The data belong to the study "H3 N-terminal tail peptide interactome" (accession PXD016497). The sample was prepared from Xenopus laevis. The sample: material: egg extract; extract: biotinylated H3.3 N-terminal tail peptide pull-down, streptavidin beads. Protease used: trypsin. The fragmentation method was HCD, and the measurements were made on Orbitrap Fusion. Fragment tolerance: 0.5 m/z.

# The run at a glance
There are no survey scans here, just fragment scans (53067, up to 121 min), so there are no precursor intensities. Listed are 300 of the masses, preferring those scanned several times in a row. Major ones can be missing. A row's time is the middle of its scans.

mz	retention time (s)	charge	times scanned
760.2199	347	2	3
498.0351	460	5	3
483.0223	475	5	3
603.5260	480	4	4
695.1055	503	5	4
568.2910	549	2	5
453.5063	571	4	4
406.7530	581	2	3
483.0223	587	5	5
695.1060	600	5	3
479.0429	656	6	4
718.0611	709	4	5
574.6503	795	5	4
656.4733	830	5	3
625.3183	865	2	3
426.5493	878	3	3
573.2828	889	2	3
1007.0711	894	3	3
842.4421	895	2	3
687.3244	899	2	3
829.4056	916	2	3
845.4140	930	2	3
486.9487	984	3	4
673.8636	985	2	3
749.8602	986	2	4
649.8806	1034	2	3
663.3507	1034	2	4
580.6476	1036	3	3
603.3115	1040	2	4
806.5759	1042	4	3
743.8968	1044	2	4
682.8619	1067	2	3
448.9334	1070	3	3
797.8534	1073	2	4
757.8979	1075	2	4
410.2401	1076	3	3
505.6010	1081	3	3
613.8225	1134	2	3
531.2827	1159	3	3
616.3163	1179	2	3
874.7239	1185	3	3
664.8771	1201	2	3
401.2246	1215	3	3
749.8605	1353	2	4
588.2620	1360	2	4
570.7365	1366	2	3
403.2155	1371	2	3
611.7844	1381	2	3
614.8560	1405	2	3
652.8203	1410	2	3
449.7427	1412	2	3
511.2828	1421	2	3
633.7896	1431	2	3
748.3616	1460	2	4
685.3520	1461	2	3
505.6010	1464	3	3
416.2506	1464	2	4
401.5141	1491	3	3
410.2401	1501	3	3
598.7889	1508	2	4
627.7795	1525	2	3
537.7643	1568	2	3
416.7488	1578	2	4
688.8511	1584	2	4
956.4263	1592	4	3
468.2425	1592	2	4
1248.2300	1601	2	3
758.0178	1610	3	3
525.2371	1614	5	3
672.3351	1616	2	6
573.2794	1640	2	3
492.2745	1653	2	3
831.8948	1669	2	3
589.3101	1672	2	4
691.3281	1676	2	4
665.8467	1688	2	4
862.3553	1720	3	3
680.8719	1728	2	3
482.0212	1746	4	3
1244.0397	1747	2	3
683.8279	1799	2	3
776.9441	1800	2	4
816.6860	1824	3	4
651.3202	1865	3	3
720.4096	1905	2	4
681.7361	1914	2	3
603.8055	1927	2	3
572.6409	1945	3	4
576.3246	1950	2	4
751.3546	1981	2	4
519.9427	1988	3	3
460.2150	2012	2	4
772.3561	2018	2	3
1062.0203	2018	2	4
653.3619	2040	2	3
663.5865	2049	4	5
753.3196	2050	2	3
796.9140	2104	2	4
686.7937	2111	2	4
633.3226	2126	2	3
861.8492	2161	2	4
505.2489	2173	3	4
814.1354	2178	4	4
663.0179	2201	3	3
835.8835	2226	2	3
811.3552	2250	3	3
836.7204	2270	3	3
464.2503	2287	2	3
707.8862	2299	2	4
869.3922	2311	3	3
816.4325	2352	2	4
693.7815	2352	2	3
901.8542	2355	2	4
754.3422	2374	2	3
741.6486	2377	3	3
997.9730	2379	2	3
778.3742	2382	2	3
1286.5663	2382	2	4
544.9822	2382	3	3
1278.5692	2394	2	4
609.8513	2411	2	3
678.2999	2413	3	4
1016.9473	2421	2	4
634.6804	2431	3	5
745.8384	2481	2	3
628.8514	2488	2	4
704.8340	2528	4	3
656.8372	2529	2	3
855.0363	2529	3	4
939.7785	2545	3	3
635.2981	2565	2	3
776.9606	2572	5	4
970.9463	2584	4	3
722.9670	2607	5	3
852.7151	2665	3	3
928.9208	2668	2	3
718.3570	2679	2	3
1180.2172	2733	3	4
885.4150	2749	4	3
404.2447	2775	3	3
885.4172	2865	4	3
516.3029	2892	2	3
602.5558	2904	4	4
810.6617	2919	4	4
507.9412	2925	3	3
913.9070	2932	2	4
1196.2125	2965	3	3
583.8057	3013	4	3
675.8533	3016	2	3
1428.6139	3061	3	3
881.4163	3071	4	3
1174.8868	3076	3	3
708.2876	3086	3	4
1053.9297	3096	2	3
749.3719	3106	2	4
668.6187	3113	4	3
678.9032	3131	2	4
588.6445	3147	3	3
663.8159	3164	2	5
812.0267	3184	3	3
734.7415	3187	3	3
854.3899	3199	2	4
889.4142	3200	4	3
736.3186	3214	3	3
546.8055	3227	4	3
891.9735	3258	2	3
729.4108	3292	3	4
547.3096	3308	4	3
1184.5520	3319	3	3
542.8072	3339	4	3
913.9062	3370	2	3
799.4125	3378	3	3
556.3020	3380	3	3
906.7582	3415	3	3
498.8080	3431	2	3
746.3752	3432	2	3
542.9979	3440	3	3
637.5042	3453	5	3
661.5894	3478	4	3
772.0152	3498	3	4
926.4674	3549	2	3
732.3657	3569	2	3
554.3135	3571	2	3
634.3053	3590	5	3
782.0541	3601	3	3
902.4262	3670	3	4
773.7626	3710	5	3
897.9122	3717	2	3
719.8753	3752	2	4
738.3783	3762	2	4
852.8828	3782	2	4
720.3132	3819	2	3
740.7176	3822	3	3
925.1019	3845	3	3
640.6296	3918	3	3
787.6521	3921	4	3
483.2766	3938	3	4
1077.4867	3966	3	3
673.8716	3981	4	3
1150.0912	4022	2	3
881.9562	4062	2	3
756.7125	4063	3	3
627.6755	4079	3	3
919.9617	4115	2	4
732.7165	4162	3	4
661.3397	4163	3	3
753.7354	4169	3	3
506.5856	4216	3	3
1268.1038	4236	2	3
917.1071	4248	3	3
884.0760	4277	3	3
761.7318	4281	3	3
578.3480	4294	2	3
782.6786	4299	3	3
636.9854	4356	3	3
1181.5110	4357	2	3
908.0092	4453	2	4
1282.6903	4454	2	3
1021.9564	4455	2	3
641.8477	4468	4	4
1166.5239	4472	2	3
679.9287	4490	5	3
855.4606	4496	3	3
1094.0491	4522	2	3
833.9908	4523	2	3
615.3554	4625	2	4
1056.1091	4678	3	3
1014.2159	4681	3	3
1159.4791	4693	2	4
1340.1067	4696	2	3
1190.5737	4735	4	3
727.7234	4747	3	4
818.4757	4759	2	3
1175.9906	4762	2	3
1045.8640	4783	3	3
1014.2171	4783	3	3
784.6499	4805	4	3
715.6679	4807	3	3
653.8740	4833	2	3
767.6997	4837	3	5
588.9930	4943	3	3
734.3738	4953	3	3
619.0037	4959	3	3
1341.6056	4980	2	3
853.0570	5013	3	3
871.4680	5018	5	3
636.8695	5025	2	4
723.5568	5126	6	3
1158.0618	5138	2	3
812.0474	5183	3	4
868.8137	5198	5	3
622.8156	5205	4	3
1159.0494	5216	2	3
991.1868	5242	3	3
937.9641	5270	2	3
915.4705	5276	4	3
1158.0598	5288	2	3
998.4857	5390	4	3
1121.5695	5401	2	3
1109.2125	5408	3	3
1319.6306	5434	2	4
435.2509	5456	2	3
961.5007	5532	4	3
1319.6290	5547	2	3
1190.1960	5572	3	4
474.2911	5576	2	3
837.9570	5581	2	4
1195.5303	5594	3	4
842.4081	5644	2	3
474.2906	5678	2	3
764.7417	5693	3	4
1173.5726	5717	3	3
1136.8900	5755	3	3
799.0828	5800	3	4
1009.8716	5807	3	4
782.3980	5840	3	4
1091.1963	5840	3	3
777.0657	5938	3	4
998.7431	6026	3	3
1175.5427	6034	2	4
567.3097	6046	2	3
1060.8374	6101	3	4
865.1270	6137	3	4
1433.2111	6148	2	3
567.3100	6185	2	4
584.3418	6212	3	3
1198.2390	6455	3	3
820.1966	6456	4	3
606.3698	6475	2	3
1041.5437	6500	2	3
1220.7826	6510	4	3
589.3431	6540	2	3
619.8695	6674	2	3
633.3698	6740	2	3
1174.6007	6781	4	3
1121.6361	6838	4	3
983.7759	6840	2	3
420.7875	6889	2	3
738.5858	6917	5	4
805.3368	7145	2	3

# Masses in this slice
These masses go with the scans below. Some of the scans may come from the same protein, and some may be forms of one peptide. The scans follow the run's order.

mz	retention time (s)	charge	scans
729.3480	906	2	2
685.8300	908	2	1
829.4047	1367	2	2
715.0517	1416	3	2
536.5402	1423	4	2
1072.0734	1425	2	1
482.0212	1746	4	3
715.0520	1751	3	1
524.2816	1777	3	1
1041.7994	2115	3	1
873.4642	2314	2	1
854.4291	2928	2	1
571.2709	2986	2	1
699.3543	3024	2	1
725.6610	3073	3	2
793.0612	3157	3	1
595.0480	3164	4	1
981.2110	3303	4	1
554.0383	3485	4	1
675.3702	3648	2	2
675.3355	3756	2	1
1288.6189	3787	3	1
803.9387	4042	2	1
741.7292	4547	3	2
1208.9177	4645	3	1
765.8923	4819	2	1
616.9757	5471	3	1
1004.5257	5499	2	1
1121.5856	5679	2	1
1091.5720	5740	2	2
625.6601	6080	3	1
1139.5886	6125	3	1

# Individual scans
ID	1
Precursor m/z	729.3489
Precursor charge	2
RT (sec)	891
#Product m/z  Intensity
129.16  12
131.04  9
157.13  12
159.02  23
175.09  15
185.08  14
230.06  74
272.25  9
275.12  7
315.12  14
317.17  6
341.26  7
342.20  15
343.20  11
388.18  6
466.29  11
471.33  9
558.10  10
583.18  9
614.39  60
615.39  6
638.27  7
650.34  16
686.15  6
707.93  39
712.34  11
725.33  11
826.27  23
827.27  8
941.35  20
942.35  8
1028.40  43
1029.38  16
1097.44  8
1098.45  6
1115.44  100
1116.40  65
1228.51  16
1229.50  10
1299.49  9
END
What each peak is: 131.04: a2+ | 157.13: y1-H2O+ | 159.02: b2+ | 175.09: y1+ | 230.06: b3+ | 315.12: a4+ | 466.29: y3+ | 471.33: y8++ | 558.10: y10++ | 638.27: y5+ | 650.34: y12++ | 686.15: y13++ | 725.33: y6+ | 826.27: y7+ | 827.27: y7+ iso1 | 941.35: y8+ | 942.35: y8+ iso1 | 1028.40: y9+ | 1029.38: y9+ iso1 | 1097.44: y10-H2O+ | 1115.44: y10+ | 1116.40: y10+ iso1 | 1228.51: y11+ | 1229.50: y11+ iso1 | 1299.49: y12+
Leading candidate: SAAISSDTSGDYKR
Posterior probability: 0.99
Lower-ranked matches: -
Protein: Annexin (anxa7.L, Q6DCF9)

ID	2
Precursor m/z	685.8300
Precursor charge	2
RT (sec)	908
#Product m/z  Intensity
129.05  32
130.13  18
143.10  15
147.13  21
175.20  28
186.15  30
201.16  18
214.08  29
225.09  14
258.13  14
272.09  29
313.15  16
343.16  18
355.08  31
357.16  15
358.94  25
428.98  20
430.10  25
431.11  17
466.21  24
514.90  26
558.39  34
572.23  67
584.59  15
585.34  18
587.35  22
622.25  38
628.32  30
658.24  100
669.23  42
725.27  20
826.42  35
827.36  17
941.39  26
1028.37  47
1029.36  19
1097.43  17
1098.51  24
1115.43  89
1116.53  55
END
Against scan 1, this peptide measures about 87.04 Da lighter. The peaks in common include scan 1's y1+, y3+, y6+, y7+, y8+, y9+, y10+ and y10++. Shifted by that mass: that scan's b3+ to 143.10 (b2+ here).
What each peak is: 143.10: b2+ | 175.20: y1+ | 343.16: b4+ | 430.10: b5+ | 466.21: y3+ | 514.90: y9++ | 558.39: y10++ | 628.32: b7-H2O+ | 725.27: y6+ | 826.42: y7+ | 827.36: y7+ iso1 | 941.39: y8+ | 1028.37: y9+ | 1029.36: y9+ iso1 | 1097.43: y10-H2O+ | 1098.51: y10-NH3+ | 1115.43: y10+ | 1116.53: y10+ iso1
Leading candidate: AAISSDTSGDYKR
Posterior probability: 0.99
Lower-ranked matches: -
Protein: Annexin (anxa7.L, Q6DCF9)

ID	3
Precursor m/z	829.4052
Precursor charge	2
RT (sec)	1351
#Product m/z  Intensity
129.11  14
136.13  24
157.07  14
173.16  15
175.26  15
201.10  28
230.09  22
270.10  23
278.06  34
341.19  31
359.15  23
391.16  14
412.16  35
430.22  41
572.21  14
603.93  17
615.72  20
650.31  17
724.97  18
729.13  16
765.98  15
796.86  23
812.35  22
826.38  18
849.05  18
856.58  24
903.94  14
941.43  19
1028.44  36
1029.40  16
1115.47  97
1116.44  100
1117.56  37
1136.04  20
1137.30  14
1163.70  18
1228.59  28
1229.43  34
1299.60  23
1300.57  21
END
Compared with scan 1, the neutral mass is about 200.11 Da heavier. Recurring here: that scan's y1+, y7+, y8+, y9+, y10+, y11+, y12+ and y12++. Moved by the same mass: that scan's b2+ to 359.15 (b4+ here), b3+ to 430.22 (b5+ here).
What each peak is: 136.13: Imm-Y | 157.07: y1-H2O+ | 173.16: a2+ | 175.26: y1+ | 201.10: b2+ | 270.10: b3-H2O+ | 341.19: b4-H2O+ | 359.15: b4+ | 412.16: b5-H2O+ | 430.22: b5+ | 650.31: y12++ | 826.38: y7+ | 941.43: y8+ | 1028.44: y9+ | 1029.40: y9+ iso1 | 1115.47: y10+ | 1228.59: y11+ | 1299.60: y12+ | 1300.57: y12+ iso1
Leading candidate: SLSAAISSDTSGDYKR
Posterior probability: 0.99
Lower-ranked matches: -
Protein: Annexin (anxa7.L, Q6DCF9)

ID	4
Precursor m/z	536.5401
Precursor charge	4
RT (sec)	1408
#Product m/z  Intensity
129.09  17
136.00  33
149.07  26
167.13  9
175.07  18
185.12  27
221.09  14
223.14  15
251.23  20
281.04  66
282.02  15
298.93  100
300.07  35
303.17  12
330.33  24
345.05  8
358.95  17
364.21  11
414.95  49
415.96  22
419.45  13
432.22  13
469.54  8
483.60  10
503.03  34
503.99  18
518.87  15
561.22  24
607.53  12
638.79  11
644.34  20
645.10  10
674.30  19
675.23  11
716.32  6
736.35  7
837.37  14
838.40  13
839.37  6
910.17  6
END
What each peak is: 136.00: Imm-Y | 175.07: y1+ | 185.12: a2+ | 281.04: y4++ | 303.17: y2+ | 419.45: y6++ | 432.22: y3+ | 561.22: y4+ | 644.34: y15+++ | 674.30: y5+ | 675.23: y5+ iso1 | 837.37: y6+
Leading candidate: VILHLKEDQTEYLEEKR
Posterior probability: 0.99
Lower-ranked matches: -
Protein: Heat shock cognate protein HSP 90-beta (hsp90ab1, Q6AZV1)

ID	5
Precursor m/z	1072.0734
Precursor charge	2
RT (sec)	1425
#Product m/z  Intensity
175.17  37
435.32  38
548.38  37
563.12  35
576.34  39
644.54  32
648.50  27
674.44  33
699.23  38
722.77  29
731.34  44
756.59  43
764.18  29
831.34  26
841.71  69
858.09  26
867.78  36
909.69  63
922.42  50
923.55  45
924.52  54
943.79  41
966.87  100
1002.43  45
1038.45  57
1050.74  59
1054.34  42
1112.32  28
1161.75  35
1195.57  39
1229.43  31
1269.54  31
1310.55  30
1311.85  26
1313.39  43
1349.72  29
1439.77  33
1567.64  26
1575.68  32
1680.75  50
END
What each peak is: 175.17: y1+ | 435.32: a4+ | 548.38: a5+ | 576.34: b5+ | 674.44: y5+ | 909.69: y14++ | 1195.57: y9+ | 1310.55: y10+ | 1439.77: y11+ | 1567.64: y12+ | 1680.75: y13+
Leading candidate: VILHLKEDQTEYLEEKR
Posterior probability: 0.99
Lower-ranked matches: -
Protein: Heat shock cognate protein HSP 90-beta (hsp90ab1, Q6AZV1)

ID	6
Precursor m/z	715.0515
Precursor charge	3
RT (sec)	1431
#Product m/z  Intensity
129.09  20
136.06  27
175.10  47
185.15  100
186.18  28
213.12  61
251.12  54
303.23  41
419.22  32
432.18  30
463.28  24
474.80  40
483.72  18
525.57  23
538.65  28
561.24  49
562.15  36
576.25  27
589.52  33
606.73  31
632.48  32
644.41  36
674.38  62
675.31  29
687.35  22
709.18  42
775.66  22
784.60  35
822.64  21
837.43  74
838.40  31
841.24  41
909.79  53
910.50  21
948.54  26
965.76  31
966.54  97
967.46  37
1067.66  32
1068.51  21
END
Same neutral mass as scan 5, in a different charge state and at about the same time. Recurring here: scan 5's b5+, y1+, y5+ and y14++.
What each peak is: 136.06: Imm-Y | 175.10: y1+ | 185.15: a2+ | 213.12: b2+ | 303.23: y2+ | 419.22: y6++ | 432.18: y3+ | 463.28: b4+ | 474.80: b8++ | 483.72: y7++ | 538.65: b9++ | 561.24: y4+ | 576.25: b5+ | 589.52: b10++ | 606.73: y14+++ | 644.41: y15+++ | 674.38: y5+ | 675.31: y5+ iso1 | 687.35: b6-NH3+ | 709.18: prec-H2O+++ | 784.60: y12++ | 837.43: y6+ | 838.40: y6+ iso1 | 841.24: y13++ | 909.79: y14++ | 948.54: b8+ | 965.76: y15++ | 966.54: y7+ | 967.46: y7+ iso1 | 1067.66: y8+ | 1068.51: y8+ iso1
Leading candidate: VILHLKEDQTEYLEEKR
Posterior probability: 0.99
Lower-ranked matches: -
Protein: Heat shock cognate protein HSP 90-beta (hsp90ab1, Q6AZV1)

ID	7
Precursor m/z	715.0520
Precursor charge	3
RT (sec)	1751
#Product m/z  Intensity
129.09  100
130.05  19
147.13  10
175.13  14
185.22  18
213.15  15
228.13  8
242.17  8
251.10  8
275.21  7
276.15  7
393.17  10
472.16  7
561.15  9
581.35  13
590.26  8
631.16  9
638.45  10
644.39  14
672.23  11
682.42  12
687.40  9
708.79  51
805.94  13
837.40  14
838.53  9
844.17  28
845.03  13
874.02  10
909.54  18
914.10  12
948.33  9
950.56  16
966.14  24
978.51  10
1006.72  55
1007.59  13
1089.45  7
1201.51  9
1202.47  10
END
The same precursor as scan 6, but 5 min later. Shared peaks include scan 6's b2+, y1+, y6+, y14++, y15++ and y15+++.
What each peak is: 175.13: y1+ | 185.22: a2+ | 213.15: b2+ | 561.15: y4+ or y13+++ | 644.39: y15+++ | 687.40: b6-NH3+ | 708.79: prec-H2O+++ | 837.40: y6+ | 838.53: y6+ iso1 | 909.54: y14++ | 948.33: b8+ or y7-H2O+ | 966.14: y15++
Leading candidate: VILHLKEDQTEYLEEKR
Posterior probability: 0.90
Lower-ranked matches: -
Protein: Heat shock cognate protein HSP 90-beta (hsp90ab1, Q6AZV1)

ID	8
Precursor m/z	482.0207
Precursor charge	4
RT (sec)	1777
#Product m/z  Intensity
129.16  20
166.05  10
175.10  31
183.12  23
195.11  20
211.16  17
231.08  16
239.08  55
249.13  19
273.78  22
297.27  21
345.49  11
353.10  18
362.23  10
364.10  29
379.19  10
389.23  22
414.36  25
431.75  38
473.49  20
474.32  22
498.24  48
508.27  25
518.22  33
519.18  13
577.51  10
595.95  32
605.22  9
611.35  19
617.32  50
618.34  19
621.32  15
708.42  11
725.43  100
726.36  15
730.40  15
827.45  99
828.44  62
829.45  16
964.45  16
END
What each peak is: 175.10: y1+ | 195.11: y3++ | 249.13: b2-NH3+ | 362.23: b3-NH3+ | 379.19: b3+ | 389.23: y3+ | 414.36: y7++ | 508.27: b4+ | 518.22: y4+ | 519.18: y4+ iso1 | 595.95: y10++ | 617.32: y5+ | 618.34: y5+ iso1 | 621.32: b5+ | 730.40: y6+ | 827.45: y7+ | 828.44: y7+ iso1 | 964.45: y8+
Leading candidate: KHLEINPEHPIVETLR
Posterior probability: 0.99
Lower-ranked matches: -
Protein: Heat shock cognate protein HSP 90-beta (hsp90ab1, Q6AZV1)

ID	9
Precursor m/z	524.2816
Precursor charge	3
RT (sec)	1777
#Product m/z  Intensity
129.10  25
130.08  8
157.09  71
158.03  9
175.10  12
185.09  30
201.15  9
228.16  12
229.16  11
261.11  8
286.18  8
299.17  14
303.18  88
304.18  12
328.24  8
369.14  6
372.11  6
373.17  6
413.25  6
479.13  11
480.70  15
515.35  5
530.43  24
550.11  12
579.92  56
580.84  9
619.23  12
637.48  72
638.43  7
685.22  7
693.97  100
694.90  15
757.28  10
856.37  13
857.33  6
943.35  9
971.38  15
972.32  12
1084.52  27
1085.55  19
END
What each peak is: 157.09: a2+ or y1-H2O+ | 175.10: y1+ | 185.09: b2+ | 286.18: y2-NH3+ | 303.18: y2+ | 413.25: b4+ | 480.70: y8++ | 515.35: y4-NH3+ | 530.43: y9++ | 579.92: y10++ | 619.23: y5+ | 637.48: y11++ | 693.97: y12++ | 757.28: y6-H2O+ | 943.35: y8-NH3+
Leading candidate: AIIDVVANRSNDQR
Posterior probability: 0.99
Lower-ranked matches: -
Protein: a variant or close relative of Annexin (anxa7.L, Q6DCF9)

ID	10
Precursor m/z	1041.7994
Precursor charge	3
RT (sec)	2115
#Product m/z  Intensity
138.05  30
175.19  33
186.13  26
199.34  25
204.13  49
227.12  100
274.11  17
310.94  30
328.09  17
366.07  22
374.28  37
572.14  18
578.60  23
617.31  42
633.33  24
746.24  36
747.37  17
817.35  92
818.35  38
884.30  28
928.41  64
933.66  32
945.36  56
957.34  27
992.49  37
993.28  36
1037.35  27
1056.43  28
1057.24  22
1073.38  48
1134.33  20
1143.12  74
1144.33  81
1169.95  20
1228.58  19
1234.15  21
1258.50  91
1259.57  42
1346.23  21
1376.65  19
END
What each peak is: 175.19: y1+ | 227.12: b2+ | 374.28: y3+ | 617.31: y5+ | 746.24: y6+ | 747.37: y6+ iso1 | 817.35: y7+ | 818.35: y7+ iso1 | 884.30: b15++ | 933.66: b16++ or y24+++ | 945.36: y8+ | 1056.43: y9-NH3+ | 1057.24: y9-NH3+ iso1 | 1073.38: y9+ | 1134.33: y20-H2O++ or y20-NH3++ | 1143.12: y20++ | 1144.33: y10+ | 1258.50: y11+ | 1259.57: y11+ iso1
Leading candidate: LLVSM(+15.99)C(+47.98)QGNRDENQNVNAQQAEQDAQR
Posterior probability: 0.85
Lower-ranked matches: none of these (0.15)
Protein: Annexin (anxa7.L, Q6DCF9)

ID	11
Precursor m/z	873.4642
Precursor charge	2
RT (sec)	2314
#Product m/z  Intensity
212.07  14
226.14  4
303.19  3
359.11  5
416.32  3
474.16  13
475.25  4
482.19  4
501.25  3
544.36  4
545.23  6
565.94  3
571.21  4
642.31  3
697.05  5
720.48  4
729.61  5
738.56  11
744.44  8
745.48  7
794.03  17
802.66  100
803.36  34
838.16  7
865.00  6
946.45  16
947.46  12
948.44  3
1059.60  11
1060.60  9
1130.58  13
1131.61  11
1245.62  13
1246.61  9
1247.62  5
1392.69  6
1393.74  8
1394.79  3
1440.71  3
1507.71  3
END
What each peak is: 212.07: a3+ | 303.19: y2+ | 416.32: y3+ | 474.16: y8++ | 501.25: b5+ | 544.36: y4+ | 565.94: y10++ | 697.05: y12++ | 744.44: y6+ | 802.66: y14++ | 838.16: y15++ | 946.45: y8+ | 947.46: y8+ iso1 | 1059.60: y9+ | 1060.60: y9+ iso1 | 1130.58: y10+ | 1131.61: y10+ iso1 | 1245.62: y11+ | 1246.61: y11+ iso1 | 1392.69: y12+
Leading candidate: AAPNFDALSDAEKLRK
Posterior probability: 0.99
Lower-ranked matches: -
Protein: Annexin (anxa7.L, Q6DCF9)

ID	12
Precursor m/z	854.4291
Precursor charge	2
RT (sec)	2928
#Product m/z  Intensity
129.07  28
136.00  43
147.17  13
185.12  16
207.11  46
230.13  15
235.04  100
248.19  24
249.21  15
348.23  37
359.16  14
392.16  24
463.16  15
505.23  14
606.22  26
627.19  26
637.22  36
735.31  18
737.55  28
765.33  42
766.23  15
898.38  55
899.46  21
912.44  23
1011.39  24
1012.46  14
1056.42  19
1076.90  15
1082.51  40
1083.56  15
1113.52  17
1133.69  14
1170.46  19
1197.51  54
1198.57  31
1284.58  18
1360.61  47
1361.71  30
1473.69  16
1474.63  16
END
What each peak is: 129.07: y1-H2O+ | 147.17: y1+ | 207.11: a2+ | 230.13: y2-H2O+ | 235.04: b2+ | 248.19: y2+ | 348.23: b3+ | 359.16: y3-H2O+ | 505.23: y4+ | 606.22: y5+ | 735.31: y6+ | 737.55: y12++ | 898.38: y7+ | 899.46: y7+ iso1 | 1011.39: y8+ | 1012.46: y8+ iso1 | 1082.51: y9+ | 1083.56: y9+ iso1 | 1197.51: y10+ | 1198.57: y10+ iso1 | 1360.61: y11+ | 1361.71: y11+ iso1 | 1473.69: y12+ | 1474.63: y12+ iso1
Leading candidate: YALYDALYETKETK
Posterior probability: 0.99
Lower-ranked matches: -
Protein: Cofilin-1-A (cfl1-a, P45695) (or a close relative)

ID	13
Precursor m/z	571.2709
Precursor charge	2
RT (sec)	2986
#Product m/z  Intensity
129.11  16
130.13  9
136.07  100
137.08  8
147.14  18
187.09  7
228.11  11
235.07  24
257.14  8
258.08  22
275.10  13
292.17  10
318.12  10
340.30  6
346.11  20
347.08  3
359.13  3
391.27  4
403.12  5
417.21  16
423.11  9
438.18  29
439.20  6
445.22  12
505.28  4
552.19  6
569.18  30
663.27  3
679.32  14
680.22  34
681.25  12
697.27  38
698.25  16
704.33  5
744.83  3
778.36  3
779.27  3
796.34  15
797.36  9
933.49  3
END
What each peak is: 129.11: y1-H2O+ | 136.07: Imm-Y | 147.14: y1+ | 257.14: y2-H2O+ | 258.08: y2-NH3+ | 275.10: y2+ | 318.12: a3+ | 346.11: b3+ | 417.21: a4+ | 438.18: y3+ | 439.20: y3+ iso1 | 445.22: b4+ | 552.19: y4-NH3+ | 569.18: y4+ | 679.32: y5-H2O+ | 680.22: y5-NH3+ | 681.25: y5-NH3+ iso1 | 697.27: y5+ | 698.25: y5+ iso1 | 704.33: b6+ | 778.36: y6-H2O+ | 779.27: y6-NH3+ | 796.34: y6+ | 797.36: y6+ iso1
Leading candidate: (-17.03)-QAYVQMYQK
Posterior probability: 0.99
Lower-ranked matches: -
Protein: Annexin (anxa7.L, Q6DCF9)

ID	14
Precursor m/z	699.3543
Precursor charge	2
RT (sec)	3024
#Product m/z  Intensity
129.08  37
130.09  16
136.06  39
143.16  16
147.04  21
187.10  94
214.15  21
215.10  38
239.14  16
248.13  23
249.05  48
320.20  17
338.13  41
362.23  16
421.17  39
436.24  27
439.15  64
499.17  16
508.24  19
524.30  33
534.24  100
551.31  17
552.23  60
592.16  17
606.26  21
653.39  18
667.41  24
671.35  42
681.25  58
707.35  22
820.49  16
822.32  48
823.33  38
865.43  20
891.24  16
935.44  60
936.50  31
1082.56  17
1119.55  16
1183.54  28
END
What each peak is: 129.08: y1-H2O+ | 147.04: y1+ | 187.10: a2+ | 215.10: b2+ | 248.13: y2+ | 362.23: y3-NH3+ | 436.24: y4+ | 592.16: y11++ | 606.26: y6+ | 707.35: y7+ | 822.32: y8+ | 935.44: y9+ | 936.50: y9+ iso1 | 1082.56: y10+ | 1183.54: y11+
Leading candidate: TLTM(+15.99)IDTGIGMTK
Posterior probability: 0.99
Lower-ranked matches: -
Protein: Heat shock cognate protein HSP 90-beta (hsp90ab1, Q6AZV1)

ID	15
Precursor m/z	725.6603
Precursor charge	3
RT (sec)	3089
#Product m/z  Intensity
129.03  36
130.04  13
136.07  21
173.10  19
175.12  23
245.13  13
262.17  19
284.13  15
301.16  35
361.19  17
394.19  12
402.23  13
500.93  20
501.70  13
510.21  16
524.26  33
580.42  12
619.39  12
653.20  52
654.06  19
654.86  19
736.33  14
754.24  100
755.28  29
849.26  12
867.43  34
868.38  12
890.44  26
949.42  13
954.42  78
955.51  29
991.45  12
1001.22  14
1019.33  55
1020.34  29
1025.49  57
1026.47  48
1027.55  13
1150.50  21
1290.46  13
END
What each peak is: 136.07: Imm-Y | 175.12: y1+ | 245.13: y2-NH3+ or b4++ | 262.17: y2+ | 301.16: b2+ | 361.19: y3+ | 402.23: b3+ | 510.21: b9++ | 524.26: y4+ | 653.20: y5+ | 654.06: y5+ iso1 | 736.33: y6-H2O+ | 754.24: y6+ | 755.28: y6+ iso1 | 867.43: y7+ | 868.38: y7+ iso1 | 890.44: b8+ | 954.42: y8+ | 955.51: y8+ iso1 | 1001.22: b18++ | 1019.33: b9+ | 1020.34: b9+ iso1 | 1025.49: y9+ | 1150.50: b10+ | 1290.46: b12-H2O+
Leading candidate: YHTSQTGDEMASLTEYVSR
Posterior probability: 0.99
Lower-ranked matches: -
Protein: Heat shock cognate protein HSP 90-beta (hsp90ab1, Q6AZV1)

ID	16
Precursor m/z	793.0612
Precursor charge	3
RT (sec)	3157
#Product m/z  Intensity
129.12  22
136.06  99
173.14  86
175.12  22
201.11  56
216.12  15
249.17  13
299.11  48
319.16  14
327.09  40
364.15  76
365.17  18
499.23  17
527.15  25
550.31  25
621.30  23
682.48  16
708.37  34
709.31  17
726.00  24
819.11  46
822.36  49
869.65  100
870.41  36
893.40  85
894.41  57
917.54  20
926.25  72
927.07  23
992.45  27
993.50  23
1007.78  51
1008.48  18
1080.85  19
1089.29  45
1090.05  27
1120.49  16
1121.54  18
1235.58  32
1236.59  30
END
What each peak is: 136.06: Imm-Y | 173.14: a2+ | 175.12: y1+ | 201.11: b2+ | 364.15: b3+ | 365.17: b3+ iso1 | 499.23: a4+ | 527.15: b4+ | 550.31: y4+ | 621.30: y5+ | 682.48: y12++ | 708.37: y6+ | 709.31: y6+ iso1 | 726.00: y13++ | 819.11: y15++ | 822.36: y7+ | 869.65: y16++ | 893.40: y8+ | 894.41: y8+ iso1 | 926.25: y17++ | 992.45: y9+ | 1007.78: y18++ | 1089.29: y19++ | 1120.49: y10+ | 1235.58: y11+ | 1236.59: y11+ iso1
Leading candidate: SIYYITGESKDQVANSAFVER
Posterior probability: 0.99
Lower-ranked matches: -
Protein: Heat shock cognate protein HSP 90-beta (hsp90ab1, Q6AZV1)

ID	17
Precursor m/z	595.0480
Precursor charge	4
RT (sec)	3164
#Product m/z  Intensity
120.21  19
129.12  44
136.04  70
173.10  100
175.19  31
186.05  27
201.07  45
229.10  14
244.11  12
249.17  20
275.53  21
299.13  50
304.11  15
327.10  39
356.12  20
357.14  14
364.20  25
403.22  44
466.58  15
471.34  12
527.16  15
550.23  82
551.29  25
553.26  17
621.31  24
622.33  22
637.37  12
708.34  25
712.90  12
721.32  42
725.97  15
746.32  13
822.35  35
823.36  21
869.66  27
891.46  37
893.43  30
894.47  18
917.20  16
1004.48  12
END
The same neutral mass as scan 16, at another charge and at about the same time. Shared peaks include that scan's y1+, y4+, y5+, y6+, y7+, y8+, y13++ and y16++.
What each peak is: 136.04: Imm-Y | 173.10: a2+ | 175.19: y1+ | 201.07: b2+ | 304.11: y2+ | 364.20: b3+ | 403.22: y3+ | 527.16: b4+ | 550.23: y4+ | 551.29: y4+ iso1 | 621.31: y5+ | 708.34: y6+ | 725.97: y13++ | 822.35: y7+ | 823.36: y7+ iso1 | 869.66: y16++ | 893.43: y8+ | 894.47: y8+ iso1
Leading candidate: SIYYITGESKDQVANSAFVER
Posterior probability: 0.99
Lower-ranked matches: -
Protein: Heat shock cognate protein HSP 90-beta (hsp90ab1, Q6AZV1)

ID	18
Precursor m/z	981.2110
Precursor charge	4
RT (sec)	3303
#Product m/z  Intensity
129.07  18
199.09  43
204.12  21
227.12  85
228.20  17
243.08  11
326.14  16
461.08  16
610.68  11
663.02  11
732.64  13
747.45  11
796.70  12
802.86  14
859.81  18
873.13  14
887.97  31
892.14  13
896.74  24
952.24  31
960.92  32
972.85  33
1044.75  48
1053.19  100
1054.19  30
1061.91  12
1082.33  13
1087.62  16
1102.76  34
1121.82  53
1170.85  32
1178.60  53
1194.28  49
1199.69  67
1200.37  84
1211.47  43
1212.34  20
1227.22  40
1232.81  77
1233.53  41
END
What each peak is: 129.07: y1-H2O+ | 199.09: a2+ | 204.12: y2+ | 227.12: b2+ | 326.14: b3+ | 461.08: y5+ | 610.68: y11++ | 732.64: y13++ | 796.70: y14++ | 802.86: b14++ | 859.81: b15++ | 896.74: y16++ | 960.92: y17++ | 1044.75: y28+++ | 1053.19: y19++ | 1102.76: y20++ | 1121.82: y30+++ | 1170.85: y31+++ | 1178.60: b31+++ | 1199.69: y32+++ | 1232.81: y33+++ | 1233.53: b11+
Leading candidate: LLVSM(+15.99)CQGNRDENQNVNAQQAEQDAQRLYQAGEGK
Posterior probability: 0.99
Lower-ranked matches: -
Protein: Annexin (anxa7.L, Q6DCF9)

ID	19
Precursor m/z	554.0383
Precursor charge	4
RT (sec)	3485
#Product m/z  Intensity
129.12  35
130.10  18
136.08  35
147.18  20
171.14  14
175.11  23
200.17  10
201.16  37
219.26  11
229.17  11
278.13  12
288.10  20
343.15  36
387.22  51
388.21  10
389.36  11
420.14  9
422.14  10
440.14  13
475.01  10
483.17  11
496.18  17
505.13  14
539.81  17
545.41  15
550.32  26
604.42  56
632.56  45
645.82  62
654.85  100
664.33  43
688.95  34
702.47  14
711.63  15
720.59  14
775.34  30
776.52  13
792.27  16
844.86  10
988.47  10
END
What each peak is: 136.08: Imm-Y | 171.14: b2+ | 175.11: y1+ | 219.26: b4++ | 288.10: y2+ | 387.22: y3+ | 388.21: y3+ iso1 | 483.17: b9++ | 539.81: b10++ | 550.32: y4+ | 604.42: b11++ | 645.82: b12-H2O++ | 654.85: b12++ | 664.33: y5+ | 702.47: b13-H2O++ | 711.63: b13++ | 775.34: b14++ or y6-NH3+ | 792.27: y6+ | 988.47: y8-H2O+
Leading candidate: IGEHEGARDLETLQNYVLR
Posterior probability: 0.99
Lower-ranked matches: -
Protein: Thioredoxin domain-containing protein 5 (txndc5.L, Q7ZX44)

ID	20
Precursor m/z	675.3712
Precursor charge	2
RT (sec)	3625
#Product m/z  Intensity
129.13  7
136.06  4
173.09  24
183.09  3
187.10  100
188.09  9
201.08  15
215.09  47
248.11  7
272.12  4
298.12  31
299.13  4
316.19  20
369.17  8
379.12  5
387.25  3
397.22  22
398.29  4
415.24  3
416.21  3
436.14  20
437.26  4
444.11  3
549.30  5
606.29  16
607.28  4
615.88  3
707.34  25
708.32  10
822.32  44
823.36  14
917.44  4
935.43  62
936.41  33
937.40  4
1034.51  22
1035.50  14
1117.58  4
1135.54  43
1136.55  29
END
What each peak is: 129.13: y1-H2O+ | 187.10: a2+ | 215.09: b2+ | 248.11: y2+ | 298.12: b3-H2O+ | 316.19: b3+ | 379.12: y3+ | 387.25: a4+ | 397.22: b4-H2O+ | 398.29: b4-H2O+ iso1 | 415.24: b4+ | 436.14: y4+ | 437.26: y4+ iso1 | 549.30: y5+ | 606.29: y6+ | 607.28: y6+ iso1 | 615.88: y12-H2O++ | 707.34: y7+ | 708.32: y7+ iso1 | 822.32: y8+ | 823.36: y8+ iso1 | 917.44: y9-H2O+ | 935.43: y9+ | 936.41: y9+ iso1 | 1034.51: y10+ | 1035.50: y10+ iso1 | 1117.58: y11-H2O+ | 1135.54: y11+ | 1136.55: y11+ iso1
Leading candidate: TLTVIDTGIGMTK
Posterior probability: 0.99
Lower-ranked matches: -
Protein: a variant or close relative of Heat shock cognate protein HSP 90-beta (hsp90ab1, Q6AZV1)

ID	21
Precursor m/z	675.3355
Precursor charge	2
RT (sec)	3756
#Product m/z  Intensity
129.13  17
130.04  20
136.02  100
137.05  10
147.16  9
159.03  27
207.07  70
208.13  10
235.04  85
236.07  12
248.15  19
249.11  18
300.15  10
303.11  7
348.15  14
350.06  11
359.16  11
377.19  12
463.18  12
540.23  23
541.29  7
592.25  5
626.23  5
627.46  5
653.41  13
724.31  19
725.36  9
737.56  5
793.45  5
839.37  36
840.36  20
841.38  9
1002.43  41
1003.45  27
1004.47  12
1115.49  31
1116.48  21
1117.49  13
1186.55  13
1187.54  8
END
Relative to scan 12, this peptide measures about 358.19 Da lighter. Shared peaks include that scan's b2+, b3+, y1+ and y2+. Moved by the same mass: scan 12's y6+ to 377.19 (y3+ here), y7+ to 540.23 (y4+ here), y8+ to 653.41 (y5+ here), y9+ to 724.31 (y6+ here), y10+ to 839.37 (y7+ here).
What each peak is: 129.13: y1-H2O+ | 130.04: y1-NH3+ | 147.16: y1+ | 207.07: a2+ | 235.04: b2+ | 248.15: y2+ | 348.15: b3+ | 359.16: y3-H2O+ | 377.19: y3+ | 540.23: y4+ | 541.29: y4+ iso1 | 626.23: b5+ | 653.41: y5+ | 724.31: y6+ | 725.36: y6+ iso1 | 793.45: b7-NH3+ | 839.37: y7+ | 840.36: y7+ iso1 | 1002.43: y8+ | 1003.45: y8+ iso1 | 1115.49: y9+ | 1116.48: y9+ iso1 | 1186.55: y10+ | 1187.54: y10+ iso1
Leading candidate: YALYDALYETK
Posterior probability: 0.99
Lower-ranked matches: -
Protein: Cofilin-1-A (cfl1-a, P45695) (or a close relative)

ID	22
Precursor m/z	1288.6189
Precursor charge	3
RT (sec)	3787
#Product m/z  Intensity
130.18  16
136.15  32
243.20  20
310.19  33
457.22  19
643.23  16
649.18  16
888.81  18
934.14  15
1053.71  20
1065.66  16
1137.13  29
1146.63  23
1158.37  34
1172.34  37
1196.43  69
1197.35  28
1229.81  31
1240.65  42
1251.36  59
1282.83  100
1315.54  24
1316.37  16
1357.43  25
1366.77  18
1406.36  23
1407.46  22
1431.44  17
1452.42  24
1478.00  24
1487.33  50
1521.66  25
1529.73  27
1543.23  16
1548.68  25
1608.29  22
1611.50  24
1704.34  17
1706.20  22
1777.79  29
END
What each peak is: 130.18: y1-NH3+ or b2-H2O++ | 136.15: Imm-Y | 310.19: y2+ | 457.22: y3+ | 643.23: y5+ | 649.18: b5+ | 934.14: b23+++ | 1053.71: y17++ | 1146.63: y18++ | 1158.37: y28+++ | 1172.34: b19++ | 1229.81: b20++ | 1251.36: y20++ | 1282.83: prec-H2O+++ | 1315.54: y21++ | 1357.43: y22-H2O++ or y22-NH3++ | 1406.36: y11+ | 1407.46: y11+ iso1 | 1487.33: y24++ | 1521.66: y12+ | 1529.73: b25++ | 1608.29: y26++ | 1611.50: b26++ | 1704.34: b28++ | 1777.79: b29++
Leading candidate: YIDQEELNKTKPIWTRN(+0.98)PDDITQEEYGEFYK
Posterior probability: 0.65
Lower-ranked matches: YIDQEELN(+0.98)KTKPIWTRNPDDITQEEYGEFYK (0.05); YIDQEELNKTKPIWTRNPDDITQ(+0.98)EEYGEFYK (0.05); none of these (0.25)
Protein: Heat shock cognate protein HSP 90-beta (hsp90ab1, Q6AZV1), if the peptide is right

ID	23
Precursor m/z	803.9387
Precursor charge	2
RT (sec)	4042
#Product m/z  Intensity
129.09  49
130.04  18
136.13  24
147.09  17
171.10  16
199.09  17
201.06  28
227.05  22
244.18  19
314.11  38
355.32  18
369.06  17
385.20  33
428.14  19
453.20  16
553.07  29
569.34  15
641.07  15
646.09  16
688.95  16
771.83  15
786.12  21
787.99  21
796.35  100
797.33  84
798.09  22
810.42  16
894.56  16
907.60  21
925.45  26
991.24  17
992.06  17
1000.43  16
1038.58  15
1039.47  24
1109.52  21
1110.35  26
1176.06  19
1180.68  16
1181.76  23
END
What each peak is: 129.09: y1-H2O+ | 147.09: y1+ | 201.06: b2+ | 227.05: y2-NH3+ | 244.18: y2+ | 314.11: b3+ | 569.34: b6+ | 796.35: y7+ | 925.45: y8+ | 1038.58: y9+ | 1109.52: y10+ | 1180.68: y11+
Leading candidate: EAILAALEPPETQPK
Posterior probability: 0.99
Lower-ranked matches: -
Protein: Cell division control protein 42 homolog (cdc42.S, A0A1L8FGB8)

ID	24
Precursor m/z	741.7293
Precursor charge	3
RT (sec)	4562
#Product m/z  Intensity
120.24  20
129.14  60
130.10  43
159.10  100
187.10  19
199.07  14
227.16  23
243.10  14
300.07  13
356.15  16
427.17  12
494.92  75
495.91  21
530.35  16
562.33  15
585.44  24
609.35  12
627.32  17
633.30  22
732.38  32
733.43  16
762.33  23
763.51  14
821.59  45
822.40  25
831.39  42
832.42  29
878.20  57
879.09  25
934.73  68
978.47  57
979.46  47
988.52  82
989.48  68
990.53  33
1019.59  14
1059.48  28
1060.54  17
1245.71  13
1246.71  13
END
What each peak is: 159.10: Imm-W | 187.10: b3++ | 356.15: b3-NH3+ | 494.92: y9++ | 530.35: y10++ | 562.33: y5+ | 609.35: b10-H2O++ | 633.30: y6+ | 732.38: b6+ | 733.43: b6+ iso1 | 762.33: y7+ | 763.51: y7+ iso1 | 831.39: b7+ or b14++ | 978.47: b8+ | 988.52: y9+ | 1059.48: y10+ | 1060.54: y10+ iso1 | 1245.71: y11+
Leading candidate: KEDLVFVFWAPEEASLKSK
Posterior probability: 0.99
Lower-ranked matches: -
Protein: Cofilin-1-A (cfl1-a, P45695) (or a close relative)

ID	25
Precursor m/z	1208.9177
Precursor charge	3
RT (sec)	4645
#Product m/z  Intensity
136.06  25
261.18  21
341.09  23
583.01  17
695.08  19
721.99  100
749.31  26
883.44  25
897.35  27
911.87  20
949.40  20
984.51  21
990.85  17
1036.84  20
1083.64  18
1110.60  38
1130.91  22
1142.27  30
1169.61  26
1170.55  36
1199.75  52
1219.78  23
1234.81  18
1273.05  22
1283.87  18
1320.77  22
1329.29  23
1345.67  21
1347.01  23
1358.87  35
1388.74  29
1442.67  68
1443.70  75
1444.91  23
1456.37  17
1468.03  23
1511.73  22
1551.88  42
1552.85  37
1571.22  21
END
What each peak is: 721.99: y13++ | 949.40: y8+ | 984.51: b9+ | 1036.84: y19++ | 1169.61: b11+ | 1320.77: y25++ | 1329.29: b26-H2O++ | 1345.67: y12+ | 1388.74: b27++ | 1442.67: y13+ | 1443.70: y13+ iso1 | 1551.88: b15+ | 1552.85: b15+ iso1
Leading candidate: LAEASREVQNAPDAVPEGSMEPPALDTSWVEATR at M+1
Posterior probability: 0.60
Lower-ranked matches: none of these (0.40)
Protein: COP9 signalosome complex subunit 1 (csn1, Q6NRT5), if the peptide is right

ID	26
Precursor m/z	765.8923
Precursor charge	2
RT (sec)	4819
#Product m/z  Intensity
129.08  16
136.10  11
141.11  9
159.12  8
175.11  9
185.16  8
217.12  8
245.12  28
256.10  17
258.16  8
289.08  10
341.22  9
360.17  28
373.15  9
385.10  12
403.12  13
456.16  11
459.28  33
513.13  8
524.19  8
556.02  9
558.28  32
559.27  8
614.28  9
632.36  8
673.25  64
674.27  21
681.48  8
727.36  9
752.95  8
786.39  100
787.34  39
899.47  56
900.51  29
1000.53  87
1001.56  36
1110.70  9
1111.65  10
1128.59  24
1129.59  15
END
What each peak is: 141.11: b2-H2O+ | 159.12: b2+ | 175.11: y1+ | 256.10: b3-H2O+ | 289.08: y2+ | 360.17: y3+ | 385.10: b4-H2O+ | 403.12: b4+ | 459.28: y4+ | 513.13: b5-H2O+ | 556.02: y10-H2O++ | 558.28: y5+ | 559.27: y5+ iso1 | 614.28: b6-H2O+ | 632.36: b6+ | 673.25: y6+ | 674.27: y6+ iso1 | 727.36: b7-H2O+ | 786.39: y7+ | 787.34: y7+ iso1 | 899.47: y8+ | 900.51: y8+ iso1 | 1000.53: y9+ | 1001.56: y9+ iso1 | 1111.65: y10-NH3+ | 1128.59: y10+ | 1129.59: y10+ iso1
Leading candidate: GTDEQTIIDVVANR
Posterior probability: 0.99
Lower-ranked matches: -
Protein: Annexin (anxa7.L, Q6DCF9)

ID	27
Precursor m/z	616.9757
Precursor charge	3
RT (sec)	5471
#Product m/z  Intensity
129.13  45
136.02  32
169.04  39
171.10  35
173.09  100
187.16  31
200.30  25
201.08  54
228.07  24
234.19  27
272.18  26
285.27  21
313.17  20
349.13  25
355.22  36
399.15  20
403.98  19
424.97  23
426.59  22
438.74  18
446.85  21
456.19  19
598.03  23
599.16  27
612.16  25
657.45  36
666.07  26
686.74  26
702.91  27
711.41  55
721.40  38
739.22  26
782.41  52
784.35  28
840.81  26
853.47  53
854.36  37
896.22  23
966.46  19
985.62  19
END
What each peak is: 129.13: y1-H2O+ | 173.09: a2+ | 201.08: b2+ | 234.19: y2+ | 272.18: b3+ | 349.13: y3+ | 612.16: y11++ | 686.74: b13++ | 711.41: y6+ | 782.41: y7+ | 853.47: y8+ | 854.36: y8+ iso1 | 966.46: y9+
Leading candidate: SLAPAWEQLAASFQDSK
Posterior probability: 0.99
Lower-ranked matches: -
Protein: Thioredoxin domain-containing protein 5 (txndc5.L, Q7ZX44)

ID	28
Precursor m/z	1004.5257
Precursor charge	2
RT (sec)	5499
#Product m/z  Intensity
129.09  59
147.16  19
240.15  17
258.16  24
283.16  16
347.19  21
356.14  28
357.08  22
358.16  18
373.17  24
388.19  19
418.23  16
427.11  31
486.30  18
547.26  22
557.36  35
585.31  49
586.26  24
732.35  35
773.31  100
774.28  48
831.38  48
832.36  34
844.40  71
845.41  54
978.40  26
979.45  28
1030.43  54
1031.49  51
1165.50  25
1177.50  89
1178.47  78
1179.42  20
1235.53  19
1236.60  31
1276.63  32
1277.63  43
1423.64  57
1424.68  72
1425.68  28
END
Relative to scan 24, this peptide measures about 215.13 Da lighter. The peaks in common include that scan's b6+ and b8+. Shifted by that mass: scan 24's y5+ to 347.19 (y3+ here), y6+ to 418.23 (y4+ here), y7+ to 547.26 (y5+ here), y9+ to 773.31 (y7+ here), y10+ to 844.40 (y8+ here).
What each peak is: 129.09: y1-H2O+ | 147.16: y1+ | 240.15: b2-H2O+ | 258.16: b2+ | 347.19: y3+ | 356.14: b3-NH3+ | 373.17: b3+ | 418.23: y4+ | 486.30: b4+ | 547.26: y5+ | 585.31: b5+ | 586.26: b5+ iso1 | 732.35: b6+ | 773.31: y7+ | 774.28: y7+ iso1 | 831.38: b7+ | 844.40: y8+ | 978.40: b8+ | 1030.43: y9+ | 1177.50: y10+ | 1178.47: y10+ iso1 | 1235.53: b10+ | 1276.63: y11+ | 1423.64: y12+
Leading candidate: KEDLVFVFWAPEEASLK
Posterior probability: 0.99
Lower-ranked matches: -
Protein: Cofilin-1-A (cfl1-a, P45695) (or a close relative)

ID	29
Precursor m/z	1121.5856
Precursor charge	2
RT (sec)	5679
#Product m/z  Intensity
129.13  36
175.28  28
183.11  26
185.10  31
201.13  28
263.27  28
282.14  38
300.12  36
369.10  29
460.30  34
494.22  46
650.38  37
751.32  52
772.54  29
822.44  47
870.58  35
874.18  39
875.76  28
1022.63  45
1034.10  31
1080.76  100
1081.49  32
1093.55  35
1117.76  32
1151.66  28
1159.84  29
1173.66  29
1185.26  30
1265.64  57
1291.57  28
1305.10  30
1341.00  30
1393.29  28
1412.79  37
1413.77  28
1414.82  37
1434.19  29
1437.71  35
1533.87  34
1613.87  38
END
What each peak is: 129.13: y1-H2O+ | 185.10: a2+ | 282.14: b3-H2O+ | 300.12: b3+ | 494.22: y4+ | 650.38: y6+ | 751.32: y7+ | 822.44: y8+ | 1022.63: y10+ | 1265.64: y12+ | 1412.79: y13+ | 1413.77: y13+ iso1 | 1613.87: y15+
Leading candidate: VLSLSESNFDQTVATGVSFIK
Posterior probability: 0.90
Lower-ranked matches: -
Protein: Thioredoxin domain-containing protein 5 (txndc5.L, Q7ZX44)

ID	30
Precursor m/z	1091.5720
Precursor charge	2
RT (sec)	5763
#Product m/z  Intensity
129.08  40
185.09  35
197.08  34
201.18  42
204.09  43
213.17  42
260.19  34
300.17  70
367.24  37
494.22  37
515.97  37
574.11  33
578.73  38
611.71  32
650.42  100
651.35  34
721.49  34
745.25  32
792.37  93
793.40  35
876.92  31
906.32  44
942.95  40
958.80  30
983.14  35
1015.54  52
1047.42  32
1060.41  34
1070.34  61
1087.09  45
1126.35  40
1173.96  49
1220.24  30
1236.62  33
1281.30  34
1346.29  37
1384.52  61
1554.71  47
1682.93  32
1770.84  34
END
What each peak is: 129.08: y1-H2O+ | 185.09: a2+ | 213.17: b2+ | 260.19: y2+ | 300.17: b3+ | 494.22: y4+ | 650.42: y6+ | 651.35: y6+ iso1 | 721.49: y7+ | 792.37: y8+ | 793.40: y8+ iso1 | 1682.93: y16+
Leading candidate: VLSLSEGNFDQTVAAGVSFIK
Posterior probability: 0.90
Lower-ranked matches: -
Protein: a variant or close relative of Thioredoxin domain-containing protein 5 (txndc5.L, Q7ZX44)

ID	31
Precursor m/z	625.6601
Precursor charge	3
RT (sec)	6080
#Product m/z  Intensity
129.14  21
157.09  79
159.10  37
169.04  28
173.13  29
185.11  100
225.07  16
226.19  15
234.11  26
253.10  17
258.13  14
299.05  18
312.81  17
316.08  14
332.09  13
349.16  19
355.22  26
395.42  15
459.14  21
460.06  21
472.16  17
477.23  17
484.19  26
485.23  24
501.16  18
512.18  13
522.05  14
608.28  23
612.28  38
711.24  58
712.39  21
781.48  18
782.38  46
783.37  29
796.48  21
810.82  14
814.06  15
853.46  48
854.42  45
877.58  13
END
What each peak is: 129.14: y1-H2O+ | 157.09: a2+ | 159.10: Imm-W | 185.11: b2+ | 234.11: y2+ | 312.81: y5++ | 332.09: y3-NH3+ | 349.16: y3+ | 477.23: y4+ | 484.19: y9++ | 612.28: y11++ | 711.24: y6+ | 712.39: y6+ iso1 | 781.48: b7+ | 782.38: y7+ | 783.37: y7+ iso1 | 853.46: y8+
Leading candidate: ALIPAWEQLAASFQDSK
Posterior probability: 0.99
Lower-ranked matches: -
Protein: a variant or close relative of Thioredoxin domain-containing protein 5 (txndc5.L, Q7ZX44)

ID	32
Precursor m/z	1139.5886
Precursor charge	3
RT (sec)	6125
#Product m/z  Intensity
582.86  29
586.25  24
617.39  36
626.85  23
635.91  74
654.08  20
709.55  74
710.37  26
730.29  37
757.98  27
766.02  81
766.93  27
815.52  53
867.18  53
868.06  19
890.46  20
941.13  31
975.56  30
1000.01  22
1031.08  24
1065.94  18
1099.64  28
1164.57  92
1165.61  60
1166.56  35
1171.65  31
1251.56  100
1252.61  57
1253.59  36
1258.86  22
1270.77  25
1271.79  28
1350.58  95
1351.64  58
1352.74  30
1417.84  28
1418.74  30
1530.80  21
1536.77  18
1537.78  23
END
What each peak is: 582.86: y10++ | 586.25: b10++ | 617.39: y5+ | 635.91: b11++ | 709.55: b12++ | 730.29: b6+ | 766.02: b13++ | 815.52: b14++ | 867.18: b15++ | 1000.01: y18++ | 1164.57: y10+ | 1165.61: y10+ iso1 | 1171.65: b10+ | 1251.56: y11+ | 1252.61: y11+ iso1 | 1270.77: b11+ | 1350.58: y12+ | 1351.64: y12+ iso1 | 1417.84: b12+ | 1418.74: b12+ iso1 | 1530.80: b13+ | 1536.77: y14+
Leading candidate: LRPLSYPQTDVFLVCFSVVSPSSFENVKEK at M+1
Posterior probability: 0.60
Lower-ranked matches: LRPLSYPQTDVFLVCFSVVSPSSFEN(+0.98)VKEK (0.20); none of these (0.20)
Protein: Cell division control protein 42 homolog (cdc42.S, A0A1L8FGB8), if the peptide is right

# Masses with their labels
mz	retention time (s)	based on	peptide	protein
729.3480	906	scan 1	SAAISSDTSGDYKR	anxa7.L
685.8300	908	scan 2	AAISSDTSGDYKR	anxa7.L
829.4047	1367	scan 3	SLSAAISSDTSGDYKR	anxa7.L
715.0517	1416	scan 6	VILHLKEDQTEYLEEKR	hsp90ab1
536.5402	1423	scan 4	VILHLKEDQTEYLEEKR	hsp90ab1
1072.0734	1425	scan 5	VILHLKEDQTEYLEEKR	hsp90ab1
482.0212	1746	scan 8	KHLEINPEHPIVETLR	hsp90ab1
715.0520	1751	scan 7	VILHLKEDQTEYLEEKR	hsp90ab1
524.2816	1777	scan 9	AIIDVVANRSNDQR	a variant or close relative of anxa7.L
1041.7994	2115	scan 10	LLVSM(+15.99)C(+47.98)QGNRDENQNVNAQQAEQDAQR	anxa7.L
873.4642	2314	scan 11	AAPNFDALSDAEKLRK	anxa7.L
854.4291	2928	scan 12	YALYDALYETKETK	cfl1-a (or a close relative)
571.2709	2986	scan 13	(-17.03)-QAYVQMYQK	anxa7.L
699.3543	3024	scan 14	TLTM(+15.99)IDTGIGMTK	hsp90ab1
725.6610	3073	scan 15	YHTSQTGDEMASLTEYVSR	hsp90ab1
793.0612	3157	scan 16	SIYYITGESKDQVANSAFVER	hsp90ab1
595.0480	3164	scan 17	SIYYITGESKDQVANSAFVER	hsp90ab1
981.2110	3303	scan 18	LLVSM(+15.99)CQGNRDENQNVNAQQAEQDAQRLYQAGEGK	anxa7.L
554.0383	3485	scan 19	IGEHEGARDLETLQNYVLR	txndc5.L
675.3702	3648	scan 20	TLTVIDTGIGMTK	a variant or close relative of hsp90ab1
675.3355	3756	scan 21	YALYDALYETK	cfl1-a (or a close relative)
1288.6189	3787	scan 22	YIDQEELNKTKPIWTRN(+0.98)PDDITQEEYGEFYK (uncertain)	hsp90ab1, if the peptide is right
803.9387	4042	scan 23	EAILAALEPPETQPK	cdc42.S
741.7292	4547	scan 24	KEDLVFVFWAPEEASLKSK	cfl1-a (or a close relative)
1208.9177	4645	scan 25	LAEASREVQNAPDAVPEGSMEPPALDTSWVEATR at M+1 (uncertain)	csn1, if the peptide is right
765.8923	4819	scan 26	GTDEQTIIDVVANR	anxa7.L
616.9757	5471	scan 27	SLAPAWEQLAASFQDSK	txndc5.L
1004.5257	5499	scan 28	KEDLVFVFWAPEEASLK	cfl1-a (or a close relative)
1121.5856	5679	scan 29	VLSLSESNFDQTVATGVSFIK	txndc5.L
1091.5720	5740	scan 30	VLSLSEGNFDQTVAAGVSFIK	a variant or close relative of txndc5.L
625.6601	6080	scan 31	ALIPAWEQLAASFQDSK	a variant or close relative of txndc5.L
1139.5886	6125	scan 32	LRPLSYPQTDVFLVCFSVVSPSSFENVKEK at M+1 (uncertain)	cdc42.S, if the peptide is right

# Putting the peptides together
- Scans 1, 2, 3, 9, 10, 11, 13, 18 and 26: 9 peptides of Annexin (anxa7.L, Q6DCF9) or of its close relatives.
- Scans 4, 5, 6, 7, 8, 14, 15, 16, 17 and 20: 6 peptides of Heat shock cognate protein HSP 90-beta (hsp90ab1, Q6AZV1) or of its close relatives. Scan 22 may belong here too.
- Scans 12, 21, 24 and 28: 4 peptides of Cofilin-1-A (cfl1-a, P45695). These scans cover residues 82-114 of its 168 residues. Each could also come from a close relative.
- Scans 19, 27, 29, 30 and 31: 5 peptides of Thioredoxin domain-containing protein 5 (txndc5.L, Q7ZX44) or of its close relatives.